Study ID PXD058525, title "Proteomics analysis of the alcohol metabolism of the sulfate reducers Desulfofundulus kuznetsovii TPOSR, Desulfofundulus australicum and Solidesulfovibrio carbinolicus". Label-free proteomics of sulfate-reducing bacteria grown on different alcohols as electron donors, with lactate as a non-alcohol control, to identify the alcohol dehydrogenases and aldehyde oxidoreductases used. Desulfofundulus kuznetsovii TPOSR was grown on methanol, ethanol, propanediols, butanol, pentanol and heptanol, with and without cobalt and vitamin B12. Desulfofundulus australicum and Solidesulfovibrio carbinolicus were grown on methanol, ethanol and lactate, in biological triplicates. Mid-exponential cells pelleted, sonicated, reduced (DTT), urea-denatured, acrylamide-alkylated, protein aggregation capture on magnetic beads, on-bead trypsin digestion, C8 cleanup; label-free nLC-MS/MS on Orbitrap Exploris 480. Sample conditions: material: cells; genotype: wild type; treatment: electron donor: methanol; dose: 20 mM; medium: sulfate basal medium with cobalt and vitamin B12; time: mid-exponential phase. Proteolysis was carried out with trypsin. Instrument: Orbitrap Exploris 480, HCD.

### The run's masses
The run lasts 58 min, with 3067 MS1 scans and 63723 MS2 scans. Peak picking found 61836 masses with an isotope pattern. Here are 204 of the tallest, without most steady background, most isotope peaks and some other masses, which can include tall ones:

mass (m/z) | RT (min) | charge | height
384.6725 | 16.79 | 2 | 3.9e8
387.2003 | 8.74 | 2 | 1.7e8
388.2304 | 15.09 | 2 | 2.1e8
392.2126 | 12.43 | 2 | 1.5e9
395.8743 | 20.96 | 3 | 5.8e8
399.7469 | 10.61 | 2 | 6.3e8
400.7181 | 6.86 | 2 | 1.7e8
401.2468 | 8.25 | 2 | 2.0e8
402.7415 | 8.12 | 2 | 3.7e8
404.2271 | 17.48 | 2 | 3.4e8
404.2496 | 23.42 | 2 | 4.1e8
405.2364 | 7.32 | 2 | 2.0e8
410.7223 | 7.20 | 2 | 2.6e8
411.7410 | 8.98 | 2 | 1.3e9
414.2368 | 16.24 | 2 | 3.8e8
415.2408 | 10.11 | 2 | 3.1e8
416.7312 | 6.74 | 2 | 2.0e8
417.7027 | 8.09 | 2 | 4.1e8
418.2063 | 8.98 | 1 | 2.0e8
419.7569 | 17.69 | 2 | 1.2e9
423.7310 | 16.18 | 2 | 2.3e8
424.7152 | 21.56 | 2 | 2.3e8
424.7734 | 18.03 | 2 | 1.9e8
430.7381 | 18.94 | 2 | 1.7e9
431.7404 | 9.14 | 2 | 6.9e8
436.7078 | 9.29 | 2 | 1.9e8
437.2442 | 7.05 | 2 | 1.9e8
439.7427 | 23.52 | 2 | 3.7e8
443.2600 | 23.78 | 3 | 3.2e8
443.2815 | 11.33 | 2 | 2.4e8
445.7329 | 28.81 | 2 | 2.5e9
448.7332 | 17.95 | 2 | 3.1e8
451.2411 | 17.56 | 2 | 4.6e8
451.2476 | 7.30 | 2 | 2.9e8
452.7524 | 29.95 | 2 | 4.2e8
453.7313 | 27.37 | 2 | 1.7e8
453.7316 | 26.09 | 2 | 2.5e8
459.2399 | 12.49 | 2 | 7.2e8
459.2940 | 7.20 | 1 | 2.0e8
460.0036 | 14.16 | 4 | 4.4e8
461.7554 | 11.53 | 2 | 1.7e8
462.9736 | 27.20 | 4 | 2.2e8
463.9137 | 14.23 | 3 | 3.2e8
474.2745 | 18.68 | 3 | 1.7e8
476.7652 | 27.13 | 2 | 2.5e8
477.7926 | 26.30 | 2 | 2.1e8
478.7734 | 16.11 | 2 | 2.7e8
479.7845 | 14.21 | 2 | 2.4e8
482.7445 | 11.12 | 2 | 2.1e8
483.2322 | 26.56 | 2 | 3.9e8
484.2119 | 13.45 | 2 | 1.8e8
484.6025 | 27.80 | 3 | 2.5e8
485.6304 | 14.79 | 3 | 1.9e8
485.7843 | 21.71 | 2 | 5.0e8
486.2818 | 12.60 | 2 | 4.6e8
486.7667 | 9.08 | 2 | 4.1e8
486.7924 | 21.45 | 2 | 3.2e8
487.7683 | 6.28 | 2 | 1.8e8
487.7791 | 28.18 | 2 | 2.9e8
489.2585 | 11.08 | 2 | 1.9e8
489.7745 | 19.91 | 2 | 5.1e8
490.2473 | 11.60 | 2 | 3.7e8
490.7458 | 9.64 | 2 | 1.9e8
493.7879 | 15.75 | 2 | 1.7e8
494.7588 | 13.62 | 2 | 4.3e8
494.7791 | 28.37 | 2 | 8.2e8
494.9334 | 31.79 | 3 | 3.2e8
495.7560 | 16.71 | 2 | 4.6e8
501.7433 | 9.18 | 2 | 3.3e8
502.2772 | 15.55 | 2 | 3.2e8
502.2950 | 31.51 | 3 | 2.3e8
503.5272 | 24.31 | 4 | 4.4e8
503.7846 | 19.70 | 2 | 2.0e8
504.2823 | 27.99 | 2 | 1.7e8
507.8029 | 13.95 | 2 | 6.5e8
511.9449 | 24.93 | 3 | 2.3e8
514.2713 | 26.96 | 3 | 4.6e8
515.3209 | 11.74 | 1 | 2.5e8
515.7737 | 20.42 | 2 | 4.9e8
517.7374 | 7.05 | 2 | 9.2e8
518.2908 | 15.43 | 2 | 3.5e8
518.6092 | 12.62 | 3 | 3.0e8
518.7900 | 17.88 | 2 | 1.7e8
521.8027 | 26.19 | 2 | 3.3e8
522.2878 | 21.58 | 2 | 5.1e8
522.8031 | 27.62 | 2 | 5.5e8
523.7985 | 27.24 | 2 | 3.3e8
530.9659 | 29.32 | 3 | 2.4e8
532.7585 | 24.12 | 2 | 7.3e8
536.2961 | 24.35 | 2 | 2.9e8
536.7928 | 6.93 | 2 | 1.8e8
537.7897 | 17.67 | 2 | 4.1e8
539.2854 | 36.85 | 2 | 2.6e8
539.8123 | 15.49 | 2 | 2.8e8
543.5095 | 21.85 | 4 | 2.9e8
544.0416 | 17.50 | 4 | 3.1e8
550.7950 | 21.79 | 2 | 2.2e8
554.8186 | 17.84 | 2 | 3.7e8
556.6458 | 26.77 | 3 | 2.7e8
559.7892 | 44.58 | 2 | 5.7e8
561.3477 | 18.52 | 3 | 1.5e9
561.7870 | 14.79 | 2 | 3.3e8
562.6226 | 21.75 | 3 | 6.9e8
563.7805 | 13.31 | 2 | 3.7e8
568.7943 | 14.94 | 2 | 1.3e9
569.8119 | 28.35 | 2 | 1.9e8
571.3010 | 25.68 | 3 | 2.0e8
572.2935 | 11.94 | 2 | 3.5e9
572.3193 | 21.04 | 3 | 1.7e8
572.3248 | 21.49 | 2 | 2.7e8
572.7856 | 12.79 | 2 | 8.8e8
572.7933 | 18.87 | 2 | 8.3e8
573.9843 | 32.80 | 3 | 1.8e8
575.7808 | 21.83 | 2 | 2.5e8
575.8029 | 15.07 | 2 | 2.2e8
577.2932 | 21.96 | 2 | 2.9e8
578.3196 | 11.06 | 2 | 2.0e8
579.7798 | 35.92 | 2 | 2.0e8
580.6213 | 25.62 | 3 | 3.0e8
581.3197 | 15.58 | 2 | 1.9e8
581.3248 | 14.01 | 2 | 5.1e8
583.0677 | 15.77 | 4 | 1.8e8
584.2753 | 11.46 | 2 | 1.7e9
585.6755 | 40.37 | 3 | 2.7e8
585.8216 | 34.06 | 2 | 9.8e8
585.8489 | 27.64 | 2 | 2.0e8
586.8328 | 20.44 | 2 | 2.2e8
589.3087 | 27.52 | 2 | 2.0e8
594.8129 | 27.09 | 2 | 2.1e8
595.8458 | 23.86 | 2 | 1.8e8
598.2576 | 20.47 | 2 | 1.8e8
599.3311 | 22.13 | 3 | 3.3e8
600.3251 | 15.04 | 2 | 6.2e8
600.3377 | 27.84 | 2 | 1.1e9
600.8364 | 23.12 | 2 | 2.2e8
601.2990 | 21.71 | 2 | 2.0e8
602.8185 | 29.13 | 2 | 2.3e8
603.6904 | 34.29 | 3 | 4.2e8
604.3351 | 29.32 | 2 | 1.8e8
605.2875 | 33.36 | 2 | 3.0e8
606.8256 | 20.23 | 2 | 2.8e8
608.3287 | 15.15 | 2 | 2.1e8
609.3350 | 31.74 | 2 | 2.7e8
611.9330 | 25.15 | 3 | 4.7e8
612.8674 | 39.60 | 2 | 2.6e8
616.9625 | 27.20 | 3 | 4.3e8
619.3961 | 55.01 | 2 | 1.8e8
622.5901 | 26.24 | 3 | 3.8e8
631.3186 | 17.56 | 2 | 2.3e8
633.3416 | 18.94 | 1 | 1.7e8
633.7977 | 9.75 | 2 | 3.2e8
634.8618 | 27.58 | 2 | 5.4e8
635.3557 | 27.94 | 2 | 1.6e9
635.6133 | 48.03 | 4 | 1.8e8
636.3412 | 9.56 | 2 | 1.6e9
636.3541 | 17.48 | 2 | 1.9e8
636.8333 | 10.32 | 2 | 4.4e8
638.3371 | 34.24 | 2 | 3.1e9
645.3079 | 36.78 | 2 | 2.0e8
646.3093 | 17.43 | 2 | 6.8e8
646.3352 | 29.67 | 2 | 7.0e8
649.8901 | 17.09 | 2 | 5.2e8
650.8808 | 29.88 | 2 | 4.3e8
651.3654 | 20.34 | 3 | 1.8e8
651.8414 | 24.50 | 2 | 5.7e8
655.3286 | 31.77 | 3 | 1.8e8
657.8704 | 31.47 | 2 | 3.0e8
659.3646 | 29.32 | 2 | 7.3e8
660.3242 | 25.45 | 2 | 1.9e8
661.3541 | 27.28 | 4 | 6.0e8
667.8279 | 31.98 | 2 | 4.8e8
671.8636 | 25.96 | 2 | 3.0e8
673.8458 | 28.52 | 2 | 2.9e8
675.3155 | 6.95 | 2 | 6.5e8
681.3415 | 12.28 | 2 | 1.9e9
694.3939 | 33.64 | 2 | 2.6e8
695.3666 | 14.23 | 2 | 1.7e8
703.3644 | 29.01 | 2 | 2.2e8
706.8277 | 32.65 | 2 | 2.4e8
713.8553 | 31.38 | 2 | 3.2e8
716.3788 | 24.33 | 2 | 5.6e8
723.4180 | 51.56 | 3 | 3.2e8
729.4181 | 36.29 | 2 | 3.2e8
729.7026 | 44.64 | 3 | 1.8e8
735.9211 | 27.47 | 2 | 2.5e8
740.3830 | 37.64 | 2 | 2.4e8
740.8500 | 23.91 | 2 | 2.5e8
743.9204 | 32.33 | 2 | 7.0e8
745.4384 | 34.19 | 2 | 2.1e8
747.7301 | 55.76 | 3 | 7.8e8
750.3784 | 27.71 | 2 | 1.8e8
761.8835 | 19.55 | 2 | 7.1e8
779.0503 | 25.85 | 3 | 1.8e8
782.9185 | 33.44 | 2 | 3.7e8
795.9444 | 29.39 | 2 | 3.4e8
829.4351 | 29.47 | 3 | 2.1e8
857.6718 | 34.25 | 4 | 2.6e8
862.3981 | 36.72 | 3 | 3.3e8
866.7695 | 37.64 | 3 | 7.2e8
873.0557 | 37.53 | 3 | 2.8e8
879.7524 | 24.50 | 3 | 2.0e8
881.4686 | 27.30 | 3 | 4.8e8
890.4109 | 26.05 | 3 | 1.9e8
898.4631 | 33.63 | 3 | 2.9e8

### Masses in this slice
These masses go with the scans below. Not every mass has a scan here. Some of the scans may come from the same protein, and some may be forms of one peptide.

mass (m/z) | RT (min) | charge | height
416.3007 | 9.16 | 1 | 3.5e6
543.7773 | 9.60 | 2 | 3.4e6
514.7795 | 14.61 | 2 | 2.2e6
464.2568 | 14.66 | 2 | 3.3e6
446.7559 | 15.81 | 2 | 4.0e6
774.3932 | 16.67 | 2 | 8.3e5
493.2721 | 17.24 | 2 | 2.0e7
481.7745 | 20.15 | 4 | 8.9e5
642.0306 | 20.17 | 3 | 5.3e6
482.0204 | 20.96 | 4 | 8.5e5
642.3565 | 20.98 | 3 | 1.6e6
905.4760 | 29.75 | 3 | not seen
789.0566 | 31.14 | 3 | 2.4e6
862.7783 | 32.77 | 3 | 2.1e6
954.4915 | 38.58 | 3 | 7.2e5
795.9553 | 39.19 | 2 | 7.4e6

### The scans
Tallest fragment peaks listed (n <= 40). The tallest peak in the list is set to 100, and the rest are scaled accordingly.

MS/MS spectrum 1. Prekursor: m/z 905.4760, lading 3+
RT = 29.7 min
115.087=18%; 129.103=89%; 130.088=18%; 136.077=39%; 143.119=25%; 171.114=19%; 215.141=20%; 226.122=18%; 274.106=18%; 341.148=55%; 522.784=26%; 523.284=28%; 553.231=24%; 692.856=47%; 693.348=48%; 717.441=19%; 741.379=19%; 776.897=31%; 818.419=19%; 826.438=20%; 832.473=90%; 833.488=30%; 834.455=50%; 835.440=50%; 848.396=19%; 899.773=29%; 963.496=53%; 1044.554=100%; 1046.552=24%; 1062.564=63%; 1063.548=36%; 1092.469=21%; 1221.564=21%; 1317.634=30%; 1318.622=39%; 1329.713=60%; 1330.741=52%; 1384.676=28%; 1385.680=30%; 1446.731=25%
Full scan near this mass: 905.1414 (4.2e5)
Peak annotations: 834.455: y(8), 963.496: y(9), 1062.564: y(10), 1329.713: y(13), 835.440: y(16)²⁺, 717.441: b(6), 832.473: b(7), 1044.554: b(9), 522.784: b(9)²⁺, 1384.676: b(12), 692.856: b(12)²⁺, 741.379: b(13)²⁺, 776.897: b(14)²⁺, 826.438: b(15)²⁺, 129.103: y(1)-H2O, 130.088: y(1)-NH3, 143.119: internal-AV-CO, 171.114: internal-AV, 226.122: internal-PQ, 341.148: internal-DPQ, 553.231: internal-PDPQD, 136.077: imm(Y), 523.284: b(9)²⁺ iso1, 1385.680: b(12) iso1
Best candidate: KRGYLVDPDPQDPAVVEAFQNGAVK isolated at M+1 - 90%
Protein: FMN-binding glutamate synthase family protein (C3Y92_08075, A0A4P6HPT4, Solidesulfovibrio carbinolicus)

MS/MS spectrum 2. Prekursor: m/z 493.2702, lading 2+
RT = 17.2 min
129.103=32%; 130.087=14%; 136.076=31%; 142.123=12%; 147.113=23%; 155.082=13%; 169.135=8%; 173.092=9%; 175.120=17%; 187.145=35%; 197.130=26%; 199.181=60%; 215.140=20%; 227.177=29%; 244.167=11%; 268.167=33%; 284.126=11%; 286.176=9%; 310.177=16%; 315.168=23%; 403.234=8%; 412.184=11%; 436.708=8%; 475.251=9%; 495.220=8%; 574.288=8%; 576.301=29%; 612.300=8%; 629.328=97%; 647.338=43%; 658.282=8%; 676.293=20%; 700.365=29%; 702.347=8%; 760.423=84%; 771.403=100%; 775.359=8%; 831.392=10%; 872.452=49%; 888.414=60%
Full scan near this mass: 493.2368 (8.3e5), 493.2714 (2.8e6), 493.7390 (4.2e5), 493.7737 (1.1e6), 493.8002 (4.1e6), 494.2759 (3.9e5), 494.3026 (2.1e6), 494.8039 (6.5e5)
Peak annotations: 175.120: y(1), 403.234: y(3), 629.328: y(5), 315.168: y(5)²⁺, 700.365: y(6), 771.403: y(7), 872.452: y(8), 215.140: b(2), 286.176: b(3), 612.300: y(5)-NH3, 197.130: b(2)-H2O, 268.167: b(3)-H2O, 187.145: a(2), 155.082: internal-TA-H2O, 173.092: internal-TA
Best candidate: ITAAPELDR - 99%
Protein: FMN-binding glutamate synthase family protein (C3Y92_08075, A0A4P6HPT4, Solidesulfovibrio carbinolicus)
Likely interfering peptide: LIIATGSSPK/2 at m/z 493.80, with 147.113: y(1), 227.177: b(2), 244.167: y(2), 475.251: y(5), 576.301: y(6), 647.338: y(7), 760.423: y(8)

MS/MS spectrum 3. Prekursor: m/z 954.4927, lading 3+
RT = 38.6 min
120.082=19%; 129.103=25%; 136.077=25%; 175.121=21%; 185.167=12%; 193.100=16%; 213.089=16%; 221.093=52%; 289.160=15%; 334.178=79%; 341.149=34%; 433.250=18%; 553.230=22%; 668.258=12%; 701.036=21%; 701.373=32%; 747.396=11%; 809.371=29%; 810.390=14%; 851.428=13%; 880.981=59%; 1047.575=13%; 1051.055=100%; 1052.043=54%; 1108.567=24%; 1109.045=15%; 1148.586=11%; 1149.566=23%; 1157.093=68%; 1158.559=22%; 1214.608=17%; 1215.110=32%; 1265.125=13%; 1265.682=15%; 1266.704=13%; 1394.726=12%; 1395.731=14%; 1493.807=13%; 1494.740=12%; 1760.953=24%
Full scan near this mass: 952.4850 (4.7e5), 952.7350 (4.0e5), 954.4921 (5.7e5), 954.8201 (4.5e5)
Peak annotations: 175.121: y(1), 1047.575: y(10), 1265.682: y(12), 1394.726: y(13), 1493.807: y(14), 747.396: y(14)²⁺, 1760.953: y(17), 880.981: y(17)²⁺, 1051.055: y(20)²⁺, 1108.567: y(21)²⁺, 1157.093: y(22)²⁺, 1214.608: y(23)²⁺, 221.093: b(2), 334.178: b(3), 433.250: b(4), 1148.586: y(22)-NH3²⁺, 193.100: a(2), 213.089: internal-DP, 341.149: internal-DPQ, 553.230: internal-PDPQD, 120.082: imm(F), 136.077: imm(Y), 1215.110: y(23)²⁺ iso1, 1395.731: y(13) iso1
Best candidate: GYLVDPDPQDPAVVEAFQNGAVKGFAR isolated at M+1 - 90%
Protein: FMN-binding glutamate synthase family protein (C3Y92_08075, A0A4P6HPT4, Solidesulfovibrio carbinolicus)

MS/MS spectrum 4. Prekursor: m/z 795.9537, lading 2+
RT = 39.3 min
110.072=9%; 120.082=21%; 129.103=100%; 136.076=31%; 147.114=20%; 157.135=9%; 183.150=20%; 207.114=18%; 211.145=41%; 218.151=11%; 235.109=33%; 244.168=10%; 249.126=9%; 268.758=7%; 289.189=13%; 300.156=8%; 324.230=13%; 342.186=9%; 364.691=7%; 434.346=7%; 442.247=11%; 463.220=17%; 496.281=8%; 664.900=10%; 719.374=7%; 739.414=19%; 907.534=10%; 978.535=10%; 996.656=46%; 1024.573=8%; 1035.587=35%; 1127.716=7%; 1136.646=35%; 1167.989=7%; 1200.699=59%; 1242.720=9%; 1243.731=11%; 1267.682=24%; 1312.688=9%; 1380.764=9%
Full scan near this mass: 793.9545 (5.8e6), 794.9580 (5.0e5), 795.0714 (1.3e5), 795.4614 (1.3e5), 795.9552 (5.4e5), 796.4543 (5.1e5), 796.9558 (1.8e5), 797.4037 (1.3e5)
Peak annotations: 147.114: y(1), 218.151: y(2), 289.189: y(3), 907.534: y(9), 1035.587: y(11), 1136.646: y(12), 1267.682: y(13), 1380.764: y(14), 739.414: y(15)²⁺, 211.145: b(2), 324.230: b(3), 129.103: y(1)-H2O, 183.150: a(2), 342.186: internal-PLM, 120.082: imm(F)
Best candidate: LPLMTGALGSTFIAAK - 99%
Protein: FMN-binding glutamate synthase family protein (C3Y92_08075, A0A4P6HPT4, Solidesulfovibrio carbinolicus)

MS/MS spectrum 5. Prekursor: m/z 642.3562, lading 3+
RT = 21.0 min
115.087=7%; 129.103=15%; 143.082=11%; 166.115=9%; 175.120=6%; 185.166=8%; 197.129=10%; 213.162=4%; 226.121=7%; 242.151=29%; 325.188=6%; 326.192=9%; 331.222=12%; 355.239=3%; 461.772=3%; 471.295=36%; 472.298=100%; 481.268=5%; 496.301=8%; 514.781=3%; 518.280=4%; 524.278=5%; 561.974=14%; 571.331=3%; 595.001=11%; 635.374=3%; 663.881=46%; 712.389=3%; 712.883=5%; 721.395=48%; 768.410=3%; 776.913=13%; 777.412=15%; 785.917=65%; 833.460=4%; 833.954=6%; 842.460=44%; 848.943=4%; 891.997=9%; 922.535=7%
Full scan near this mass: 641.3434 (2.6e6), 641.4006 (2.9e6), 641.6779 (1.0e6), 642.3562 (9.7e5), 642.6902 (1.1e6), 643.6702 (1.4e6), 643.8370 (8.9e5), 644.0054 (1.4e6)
Peak annotations: 175.120: y(1), 331.222: y(2), 166.115: y(2)²⁺, 514.781: y(9)²⁺, 635.374: y(11)²⁺, 663.881: y(12)²⁺, 721.395: y(13)²⁺, 785.917: y(14)²⁺, 842.460: y(15)²⁺, 561.974: y(15)³⁺, 891.997: y(16)²⁺, 595.001: y(16)³⁺, 143.082: b(2), 242.151: b(3), 355.239: b(4), 768.410: y(6)-NH3, 712.389: y(13)-H2O²⁺, 712.883: y(13)-NH3²⁺, 776.913: y(14)-H2O²⁺, 833.460: y(15)-H2O²⁺, 833.954: y(15)-NH3²⁺, 115.087: a(2), 185.166: internal-VI-CO, 213.162: internal-VI, 777.412: y(14)-H2O²⁺ iso1
Best candidate: AAVIEN[+0.9840]GKITAAPELDRR - 99%
Protein: FMN-binding glutamate synthase family protein (C3Y92_08075, A0A4P6HPT4, Solidesulfovibrio carbinolicus)

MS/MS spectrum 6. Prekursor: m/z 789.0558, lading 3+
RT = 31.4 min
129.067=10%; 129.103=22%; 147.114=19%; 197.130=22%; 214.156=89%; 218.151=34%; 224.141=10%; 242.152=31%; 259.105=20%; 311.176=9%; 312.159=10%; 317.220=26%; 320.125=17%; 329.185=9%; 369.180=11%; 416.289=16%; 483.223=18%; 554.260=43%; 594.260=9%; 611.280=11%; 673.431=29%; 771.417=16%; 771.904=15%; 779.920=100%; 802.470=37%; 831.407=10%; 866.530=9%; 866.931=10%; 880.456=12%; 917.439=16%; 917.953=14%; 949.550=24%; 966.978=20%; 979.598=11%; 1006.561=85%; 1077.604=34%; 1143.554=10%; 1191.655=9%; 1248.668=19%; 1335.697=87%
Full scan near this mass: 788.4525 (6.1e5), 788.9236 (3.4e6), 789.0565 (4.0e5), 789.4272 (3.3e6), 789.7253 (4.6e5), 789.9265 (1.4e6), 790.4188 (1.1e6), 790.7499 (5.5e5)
Peak annotations: 880.456: y(8), 831.407: y(16)²⁺, 866.931: y(17)²⁺, 917.439: y(18)²⁺, 966.978: y(19)²⁺, 320.125: b(3)
Best candidate: DFGIVTAGSGNTEHVGVSYDALR - 90%
Protein: FMN-binding glutamate synthase family protein (C3Y92_08075, A0A4P6HPT4, Solidesulfovibrio carbinolicus)
Likely interfering peptide: QISGNAGFEGSIVVAK/2 at m/z 788.92, with 147.114: y(1), 218.151: y(2), 242.152: b(2), 317.220: y(3), 329.185: b(3), 416.289: y(4), 673.431: y(7), 802.470: y(8), 1006.561: y(10), 1077.604: y(11), 1248.668: y(13), 1335.697: y(14)

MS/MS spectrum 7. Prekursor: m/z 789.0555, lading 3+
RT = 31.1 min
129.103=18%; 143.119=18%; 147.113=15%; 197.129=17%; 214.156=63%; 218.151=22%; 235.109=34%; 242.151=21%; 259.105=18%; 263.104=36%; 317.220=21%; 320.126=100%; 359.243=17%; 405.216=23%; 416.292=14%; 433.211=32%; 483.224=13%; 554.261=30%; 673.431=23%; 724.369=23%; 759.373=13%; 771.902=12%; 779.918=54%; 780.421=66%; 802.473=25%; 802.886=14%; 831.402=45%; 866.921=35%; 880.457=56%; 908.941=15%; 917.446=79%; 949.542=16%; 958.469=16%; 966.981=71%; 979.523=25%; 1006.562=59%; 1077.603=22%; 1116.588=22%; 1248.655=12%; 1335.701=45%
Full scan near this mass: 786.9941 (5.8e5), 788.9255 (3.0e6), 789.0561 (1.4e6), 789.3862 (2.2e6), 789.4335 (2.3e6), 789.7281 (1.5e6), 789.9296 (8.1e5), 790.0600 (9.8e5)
The same precursor as scan 6 and at about the same time. Recurring here: scan 6's b(3), y(8), y(16)²⁺, y(17)²⁺, y(18)²⁺ and y(19)²⁺.
Peak annotations: 359.243: y(3), 724.369: y(6), 880.457: y(8), 979.523: y(9), 1116.588: y(10), 759.373: y(14)²⁺, 802.886: y(15)²⁺, 831.402: y(16)²⁺, 866.921: y(17)²⁺, 917.446: y(18)²⁺, 966.981: y(19)²⁺, 263.104: b(2), 320.126: b(3), 433.211: b(4), 958.469: y(19)-NH3²⁺, 235.109: a(2), 405.216: a(4), 259.105: internal-SGN
Best candidate: DFGIVTAGSGNTEHVGVSYDALR - 99%
Protein: FMN-binding glutamate synthase family protein (C3Y92_08075, A0A4P6HPT4, Solidesulfovibrio carbinolicus)
Likely interfering peptide: QISGNAGFEGSIVVAK/2 at m/z 788.93, with 147.113: y(1), 218.151: y(2), 242.151: b(2), 317.220: y(3), 416.292: y(4), 673.431: y(7), 802.473: y(8), 949.542: y(9), 1006.562: y(10), 1077.603: y(11), 1335.701: y(14)

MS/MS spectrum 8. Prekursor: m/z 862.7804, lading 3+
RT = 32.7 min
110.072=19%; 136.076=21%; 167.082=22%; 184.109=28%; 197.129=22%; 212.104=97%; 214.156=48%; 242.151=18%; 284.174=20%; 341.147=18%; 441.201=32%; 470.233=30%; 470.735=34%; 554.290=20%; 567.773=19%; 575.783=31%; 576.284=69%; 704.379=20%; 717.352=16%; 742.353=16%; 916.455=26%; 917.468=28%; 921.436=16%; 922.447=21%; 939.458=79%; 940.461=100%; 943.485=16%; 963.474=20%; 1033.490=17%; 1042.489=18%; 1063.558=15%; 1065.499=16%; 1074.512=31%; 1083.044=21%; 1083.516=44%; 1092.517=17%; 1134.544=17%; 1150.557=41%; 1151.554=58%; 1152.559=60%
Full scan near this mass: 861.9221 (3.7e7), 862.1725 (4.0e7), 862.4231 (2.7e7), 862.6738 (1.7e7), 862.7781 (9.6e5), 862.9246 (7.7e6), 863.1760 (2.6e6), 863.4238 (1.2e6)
Peak annotations: 963.474: y(9), 704.379: b(6), 916.455: b(8), 136.076: imm(Y)
Best candidate: RGYLVDPDPQDPAVVEAFQNGAVK isolated at M+1 - 40%
Protein: FMN-binding glutamate synthase family protein (C3Y92_08075, A0A4P6HPT4, Solidesulfovibrio carbinolicus), if the peptide is right

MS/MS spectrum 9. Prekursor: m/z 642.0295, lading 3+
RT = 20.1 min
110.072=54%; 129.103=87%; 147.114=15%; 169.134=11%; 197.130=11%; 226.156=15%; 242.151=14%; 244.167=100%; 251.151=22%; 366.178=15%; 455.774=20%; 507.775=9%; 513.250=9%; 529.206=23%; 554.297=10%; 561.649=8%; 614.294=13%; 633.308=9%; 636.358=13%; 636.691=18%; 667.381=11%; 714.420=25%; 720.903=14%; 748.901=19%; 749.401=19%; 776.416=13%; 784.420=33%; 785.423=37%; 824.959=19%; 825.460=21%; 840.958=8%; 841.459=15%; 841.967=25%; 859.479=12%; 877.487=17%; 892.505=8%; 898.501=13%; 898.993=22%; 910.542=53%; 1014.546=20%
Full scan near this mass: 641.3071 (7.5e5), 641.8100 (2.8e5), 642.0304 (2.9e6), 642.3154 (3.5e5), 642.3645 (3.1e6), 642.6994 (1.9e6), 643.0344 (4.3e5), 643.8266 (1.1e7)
Relative to scan 5, this peptide measures about 0.98 Da lighter. Shared peaks include scan 5's b(3). Moved by the same mass, divided by the ion's charge: that scan's y(13)²⁺ to 720.903, y(15)²⁺ to 841.967.
Peak annotations: 785.423: y(6), 720.903: y(13)²⁺, 841.967: y(15)²⁺, 242.151: b(3), 776.416: y(14)-H2O²⁺, 636.358: precursor-NH3³⁺, 636.691: precursor-NH3³⁺ iso1
Best candidate: AAVIENGKITAAPELDRR - 60%
Protein: FMN-binding glutamate synthase family protein (C3Y92_08075, A0A4P6HPT4, Solidesulfovibrio carbinolicus), if the peptide is right

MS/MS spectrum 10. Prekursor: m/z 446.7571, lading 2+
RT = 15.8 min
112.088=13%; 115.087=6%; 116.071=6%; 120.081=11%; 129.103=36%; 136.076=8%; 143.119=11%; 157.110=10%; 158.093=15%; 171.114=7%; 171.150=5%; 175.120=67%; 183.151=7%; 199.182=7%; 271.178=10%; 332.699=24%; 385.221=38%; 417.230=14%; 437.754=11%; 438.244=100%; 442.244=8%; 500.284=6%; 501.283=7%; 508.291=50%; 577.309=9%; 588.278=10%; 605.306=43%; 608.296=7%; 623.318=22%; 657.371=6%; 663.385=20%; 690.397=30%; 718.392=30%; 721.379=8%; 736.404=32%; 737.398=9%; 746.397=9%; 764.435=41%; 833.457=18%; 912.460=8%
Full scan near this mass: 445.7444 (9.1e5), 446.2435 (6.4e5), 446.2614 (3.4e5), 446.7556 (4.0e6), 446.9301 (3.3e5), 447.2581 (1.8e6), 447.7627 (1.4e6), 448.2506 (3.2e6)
Peak annotations: 175.120: y(1), 508.291: y(4), 623.318: y(5), 736.404: y(6), 385.221: b(3), 442.244: b(4), 605.306: b(5), 718.392: b(6), 157.110: y(1)-H2O, 158.093: y(1)-NH3, 271.178: y(2)-NH3, 588.278: b(5)-NH3, 577.309: a(5), 690.397: a(6), 437.754: precursor-H2O²⁺, 438.244: precursor-NH3²⁺, 112.088: imm(R-NH3), 136.076: imm(Y)
Best candidate: RIDGYLR - 99%
Protein: FMN-binding glutamate synthase family protein (C3Y92_08075, A0A4P6HPT4, Solidesulfovibrio carbinolicus)

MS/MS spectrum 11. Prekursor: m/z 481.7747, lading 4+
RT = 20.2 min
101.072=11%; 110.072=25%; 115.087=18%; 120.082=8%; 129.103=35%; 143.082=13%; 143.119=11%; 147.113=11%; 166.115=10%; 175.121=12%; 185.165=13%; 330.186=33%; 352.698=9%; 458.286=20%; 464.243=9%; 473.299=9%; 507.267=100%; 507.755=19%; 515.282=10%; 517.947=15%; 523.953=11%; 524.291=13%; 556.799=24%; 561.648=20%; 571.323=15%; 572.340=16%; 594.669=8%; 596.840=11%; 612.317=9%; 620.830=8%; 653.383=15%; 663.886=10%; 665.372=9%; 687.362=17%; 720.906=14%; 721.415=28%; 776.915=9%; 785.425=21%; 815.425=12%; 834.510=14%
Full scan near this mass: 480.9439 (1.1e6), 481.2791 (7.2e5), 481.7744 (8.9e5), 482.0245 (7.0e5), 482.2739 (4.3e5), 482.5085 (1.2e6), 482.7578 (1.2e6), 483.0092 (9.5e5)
Compared with scan 5, this peptide measures about 0.98 Da lighter. The peaks in common include scan 5's b(2), y(1), y(2)²⁺ and y(12)²⁺. Shifted by that mass, divided by the ion's charge: that scan's y(13)²⁺ to 720.906, y(15)³⁺ to 561.648, y(16)³⁺ to 594.669.
Peak annotations: 175.121: y(1), 166.115: y(2)²⁺, 785.425: y(6), 571.323: y(10)²⁺, 663.886: y(12)²⁺, 720.906: y(13)²⁺, 523.953: y(14)³⁺, 561.648: y(15)³⁺, 594.669: y(16)³⁺, 143.082: b(2), 776.915: y(14)-NH3²⁺, 115.087: a(2), 524.291: y(14)³⁺ iso1
Best candidate: AAVIENGKITAAPELDRR - 99%
Protein: FMN-binding glutamate synthase family protein (C3Y92_08075, A0A4P6HPT4, Solidesulfovibrio carbinolicus)

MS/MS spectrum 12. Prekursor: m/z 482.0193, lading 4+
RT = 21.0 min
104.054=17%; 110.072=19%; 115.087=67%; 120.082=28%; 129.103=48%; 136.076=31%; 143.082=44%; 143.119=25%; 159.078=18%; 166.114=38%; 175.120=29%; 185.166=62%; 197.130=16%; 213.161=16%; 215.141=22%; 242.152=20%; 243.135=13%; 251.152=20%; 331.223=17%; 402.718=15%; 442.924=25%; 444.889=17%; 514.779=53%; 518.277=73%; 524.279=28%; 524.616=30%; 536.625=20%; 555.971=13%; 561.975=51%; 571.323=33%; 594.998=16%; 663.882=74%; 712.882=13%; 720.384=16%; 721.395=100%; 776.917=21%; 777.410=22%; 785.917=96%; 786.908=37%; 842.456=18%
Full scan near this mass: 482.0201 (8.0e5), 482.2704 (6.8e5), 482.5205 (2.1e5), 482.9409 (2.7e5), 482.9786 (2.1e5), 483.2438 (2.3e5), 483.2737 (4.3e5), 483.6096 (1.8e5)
The same neutral mass as scan 5, in a different charge state and at about the same time. Shared peaks include scan 5's y(2)²⁺, y(9)²⁺, y(12)²⁺, y(13)²⁺, y(14)²⁺, y(15)²⁺, y(15)³⁺ and y(16)³⁺.
Peak annotations: 175.120: y(1), 331.223: y(2), 166.114: y(2)²⁺, 514.779: y(9)²⁺, 571.323: y(10)²⁺, 663.882: y(12)²⁺, 442.924: y(12)³⁺, 721.395: y(13)²⁺, 785.917: y(14)²⁺, 524.279: y(14)³⁺, 842.456: y(15)²⁺, 561.975: y(15)³⁺, 594.998: y(16)³⁺, 143.082: b(2), 242.152: b(3), 712.882: y(13)-NH3²⁺, 776.917: y(14)-H2O²⁺, 777.410: y(14)-NH3²⁺, 115.087: a(2), 185.166: internal-VI-CO, 197.130: internal-IT-H2O, 213.161: internal-VI, 215.141: internal-IT, 243.135: internal-IE, 524.616: y(14)³⁺ iso1
Best candidate: AAVIEN[+0.9840]GKITAAPELDRR - 99%
Protein: FMN-binding glutamate synthase family protein (C3Y92_08075, A0A4P6HPT4, Solidesulfovibrio carbinolicus)

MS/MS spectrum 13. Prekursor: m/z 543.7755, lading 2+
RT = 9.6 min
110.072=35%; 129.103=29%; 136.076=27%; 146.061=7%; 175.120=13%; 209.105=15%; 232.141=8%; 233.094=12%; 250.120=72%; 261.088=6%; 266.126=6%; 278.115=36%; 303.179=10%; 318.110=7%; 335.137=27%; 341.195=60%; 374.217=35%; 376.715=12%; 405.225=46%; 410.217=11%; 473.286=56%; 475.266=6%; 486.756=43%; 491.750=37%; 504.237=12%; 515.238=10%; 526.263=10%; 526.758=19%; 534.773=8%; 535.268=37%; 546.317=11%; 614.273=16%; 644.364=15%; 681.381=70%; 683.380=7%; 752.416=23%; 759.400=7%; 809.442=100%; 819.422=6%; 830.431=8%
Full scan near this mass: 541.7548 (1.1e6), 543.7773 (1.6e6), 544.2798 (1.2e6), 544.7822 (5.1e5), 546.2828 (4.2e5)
Peak annotations: 175.120: y(1), 232.141: y(2), 303.179: y(3), 374.217: y(4), 473.286: y(5), 681.381: y(7), 341.195: y(7)²⁺, 752.416: y(8), 376.715: y(8)²⁺, 809.442: y(9), 405.225: y(9)²⁺, 486.756: y(10)²⁺, 278.115: b(2), 335.137: b(3), 614.273: b(6), 261.088: b(2)-NH3, 318.110: b(3)-NH3, 250.120: a(2), 534.773: precursor-H2O²⁺, 535.268: precursor-NH3²⁺, 209.105: internal-AH, 266.126: internal-GAH, 110.072: imm(H), 136.076: imm(Y)
Best candidate: NYGAHAVAAGR - 99%
Protein: FMN-binding glutamate synthase family protein (C3Y92_08075, A0A4P6HPT4, Solidesulfovibrio carbinolicus)

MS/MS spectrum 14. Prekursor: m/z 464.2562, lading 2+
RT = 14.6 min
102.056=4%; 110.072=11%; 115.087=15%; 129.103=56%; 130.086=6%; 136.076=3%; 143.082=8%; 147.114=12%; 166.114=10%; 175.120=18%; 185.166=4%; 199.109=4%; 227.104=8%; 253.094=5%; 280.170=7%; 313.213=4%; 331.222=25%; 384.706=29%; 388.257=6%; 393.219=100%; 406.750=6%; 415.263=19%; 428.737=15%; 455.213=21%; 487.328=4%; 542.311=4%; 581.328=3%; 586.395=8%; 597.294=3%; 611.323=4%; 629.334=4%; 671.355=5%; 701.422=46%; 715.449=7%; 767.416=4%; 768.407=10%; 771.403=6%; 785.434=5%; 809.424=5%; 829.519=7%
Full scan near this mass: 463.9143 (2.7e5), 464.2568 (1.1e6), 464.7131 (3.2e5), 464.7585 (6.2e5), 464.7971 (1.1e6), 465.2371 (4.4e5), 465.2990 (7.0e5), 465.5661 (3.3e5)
Against scan 11, the neutral mass is about 996.57 Da lighter. Recurring here: that scan's b(2), y(1) and y(6).
Peak annotations: 175.120: y(1), 331.222: y(2), 280.170: y(4)²⁺, 785.434: y(6), 393.219: y(6)²⁺, 428.737: y(7)²⁺, 143.082: b(2), 597.294: b(6), 313.213: y(2)-H2O, 542.311: y(4)-NH3, 671.355: y(5)-NH3, 767.416: y(6)-H2O, 768.407: y(6)-NH3, 384.706: y(6)-NH3²⁺, 115.087: a(2), 199.109: internal-PE-CO, 227.104: internal-PE, 455.213: internal-PELD, 102.056: imm(E)
Best candidate: AAPELDRR - 98%
Protein: FMN-binding glutamate synthase family protein (C3Y92_08075, A0A4P6HPT4, Solidesulfovibrio carbinolicus)

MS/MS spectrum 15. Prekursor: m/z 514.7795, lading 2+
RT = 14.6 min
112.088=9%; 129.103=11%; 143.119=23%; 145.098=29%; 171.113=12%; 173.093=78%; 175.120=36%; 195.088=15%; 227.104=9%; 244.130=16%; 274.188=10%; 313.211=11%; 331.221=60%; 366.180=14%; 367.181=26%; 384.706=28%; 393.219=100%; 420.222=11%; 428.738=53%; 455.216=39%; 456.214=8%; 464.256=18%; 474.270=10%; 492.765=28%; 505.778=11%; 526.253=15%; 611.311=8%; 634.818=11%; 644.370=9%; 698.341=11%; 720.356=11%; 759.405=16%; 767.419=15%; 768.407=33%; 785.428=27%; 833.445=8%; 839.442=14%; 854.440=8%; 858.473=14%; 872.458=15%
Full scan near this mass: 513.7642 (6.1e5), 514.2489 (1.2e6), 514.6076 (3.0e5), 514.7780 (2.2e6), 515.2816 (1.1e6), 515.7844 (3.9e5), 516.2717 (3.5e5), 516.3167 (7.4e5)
Relative to scan 14, this peptide measures about 101.05 Da heavier. Shared peaks include scan 14's y(1), y(2), y(6), y(6)²⁺ and y(7)²⁺. Moved by the same mass: scan 14's b(2) to 244.130 (b(3) here), b(6) to 698.341 (b(7) here).
Peak annotations: 175.120: y(1), 331.221: y(2), 785.428: y(6), 393.219: y(6)²⁺, 428.738: y(7)²⁺, 464.256: y(8)²⁺, 173.093: b(2), 244.130: b(3), 698.341: b(7), 854.440: b(8), 313.211: y(2)-H2O, 767.419: y(6)-H2O, 768.407: y(6)-NH3, 384.706: y(6)-NH3²⁺, 839.442: y(7)-NH3, 420.222: y(7)-NH3²⁺, 145.098: a(2), 505.778: precursor-H2O²⁺, 227.104: internal-PE, 455.216: internal-PELD, 112.088: imm(R-NH3)
Best candidate: TAAPELDRR - 99%
Protein: FMN-binding glutamate synthase family protein (C3Y92_08075, A0A4P6HPT4, Solidesulfovibrio carbinolicus)

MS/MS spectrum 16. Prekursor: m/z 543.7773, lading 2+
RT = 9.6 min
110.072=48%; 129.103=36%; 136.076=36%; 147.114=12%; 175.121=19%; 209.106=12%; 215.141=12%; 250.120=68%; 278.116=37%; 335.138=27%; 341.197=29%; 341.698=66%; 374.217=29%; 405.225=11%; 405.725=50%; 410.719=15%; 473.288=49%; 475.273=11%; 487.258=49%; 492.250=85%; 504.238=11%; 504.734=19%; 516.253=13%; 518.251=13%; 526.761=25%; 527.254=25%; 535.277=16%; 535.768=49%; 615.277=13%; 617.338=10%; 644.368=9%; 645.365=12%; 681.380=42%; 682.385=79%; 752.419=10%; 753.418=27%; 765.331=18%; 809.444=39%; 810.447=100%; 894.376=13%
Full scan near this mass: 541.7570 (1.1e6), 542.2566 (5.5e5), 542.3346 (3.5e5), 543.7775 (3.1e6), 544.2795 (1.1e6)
The same precursor as scan 13 and at about the same time. The peaks in common include scan 13's y(1), y(4), y(5), y(7), y(7)²⁺, y(8), y(9) and y(9)²⁺.
Peak annotations: 175.121: y(1), 374.217: y(4), 473.288: y(5), 681.380: y(7), 341.197: y(7)²⁺, 752.419: y(8), 809.444: y(9), 405.225: y(9)²⁺, 278.116: b(2), 335.138: b(3), 250.120: a(2), 110.072: imm(H), 136.076: imm(Y)
Best candidate: NYGAHAVAAGR - 99%
Protein: FMN-binding glutamate synthase family protein (C3Y92_08075, A0A4P6HPT4, Solidesulfovibrio carbinolicus)

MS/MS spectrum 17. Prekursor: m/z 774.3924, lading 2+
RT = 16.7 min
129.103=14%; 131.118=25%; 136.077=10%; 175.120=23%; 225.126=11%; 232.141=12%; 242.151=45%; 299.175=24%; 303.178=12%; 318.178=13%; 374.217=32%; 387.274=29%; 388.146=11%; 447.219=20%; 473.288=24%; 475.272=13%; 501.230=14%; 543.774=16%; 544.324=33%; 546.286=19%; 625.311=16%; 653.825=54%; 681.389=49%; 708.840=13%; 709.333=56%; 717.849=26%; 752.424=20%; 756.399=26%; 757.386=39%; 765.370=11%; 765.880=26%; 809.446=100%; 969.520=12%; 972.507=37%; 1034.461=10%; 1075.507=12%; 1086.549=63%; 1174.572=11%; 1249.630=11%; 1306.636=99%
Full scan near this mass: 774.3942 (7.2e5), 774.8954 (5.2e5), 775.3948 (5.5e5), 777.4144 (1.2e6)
Relative to scan 16, the neutral mass is about 461.23 Da heavier. The peaks in common include that scan's y(1), y(4), y(5), y(7), y(8) and y(9).
Peak annotations: 175.120: y(1), 232.141: y(2), 303.178: y(3), 374.217: y(4), 473.288: y(5), 544.324: y(6), 681.389: y(7), 752.424: y(8), 809.446: y(9), 972.507: y(10), 1086.549: y(11), 543.774: y(11)²⁺, 1249.630: y(12), 625.311: y(12)²⁺, 1306.636: y(13), 653.825: y(13)²⁺, 717.849: y(14)²⁺, 242.151: b(2), 299.175: b(3), 1075.507: b(10), 1174.572: b(11), 709.333: y(14)-NH3²⁺, 225.126: b(2)-NH3, 765.880: precursor-NH3²⁺, 136.077: imm(Y)
Best candidate: IQGYNYGAHAVAAGR - 99%
Protein: FMN-binding glutamate synthase family protein (C3Y92_08075, A0A4P6HPT4, Solidesulfovibrio carbinolicus)

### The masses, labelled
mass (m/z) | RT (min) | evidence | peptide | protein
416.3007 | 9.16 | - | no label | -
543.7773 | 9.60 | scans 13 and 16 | NYGAHAVAAGR | FMN-binding glutamate synthase family protein (A0A4P6HPT4)
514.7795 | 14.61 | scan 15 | TAAPELDRR | FMN-binding glutamate synthase family protein (A0A4P6HPT4)
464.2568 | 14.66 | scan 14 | AAPELDRR | FMN-binding glutamate synthase family protein (A0A4P6HPT4)
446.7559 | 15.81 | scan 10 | RIDGYLR | FMN-binding glutamate synthase family protein (A0A4P6HPT4)
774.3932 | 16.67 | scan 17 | IQGYNYGAHAVAAGR | FMN-binding glutamate synthase family protein (A0A4P6HPT4)
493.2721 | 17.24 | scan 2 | ITAAPELDR | FMN-binding glutamate synthase family protein (A0A4P6HPT4)
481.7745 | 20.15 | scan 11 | AAVIENGKITAAPELDRR | FMN-binding glutamate synthase family protein (A0A4P6HPT4)
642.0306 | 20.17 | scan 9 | AAVIENGKITAAPELDRR (uncertain) | FMN-binding glutamate synthase family protein (A0A4P6HPT4), if the peptide is right
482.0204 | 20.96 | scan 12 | AAVIEN[+0.9840]GKITAAPELDRR | FMN-binding glutamate synthase family protein (A0A4P6HPT4)
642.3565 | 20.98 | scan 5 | AAVIEN[+0.9840]GKITAAPELDRR | FMN-binding glutamate synthase family protein (A0A4P6HPT4)
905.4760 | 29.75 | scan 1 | KRGYLVDPDPQDPAVVEAFQNGAVK isolated at M+1 | FMN-binding glutamate synthase family protein (A0A4P6HPT4)
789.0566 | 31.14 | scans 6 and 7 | DFGIVTAGSGNTEHVGVSYDALR | FMN-binding glutamate synthase family protein (A0A4P6HPT4)
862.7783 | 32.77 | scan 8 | RGYLVDPDPQDPAVVEAFQNGAVK isolated at M+1 (only a guess) | FMN-binding glutamate synthase family protein (A0A4P6HPT4), if the peptide is right
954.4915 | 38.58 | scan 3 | GYLVDPDPQDPAVVEAFQNGAVKGFAR isolated at M+1 | FMN-binding glutamate synthase family protein (A0A4P6HPT4)
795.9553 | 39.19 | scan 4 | LPLMTGALGSTFIAAK | FMN-binding glutamate synthase family protein (A0A4P6HPT4)

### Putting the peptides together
- Scans 1, 2, 3, 4, 5, 6, 7, 10, 11, 12, 13, 14, 15, 16 and 17: 11 peptides of FMN-binding glutamate synthase family protein (C3Y92_08075, A0A4P6HPT4, Solidesulfovibrio carbinolicus). These scans cover residues 53-90, 116-131, 159-182 and 245-273 of its 544 residues. Scans 8 and 9 may belong here too.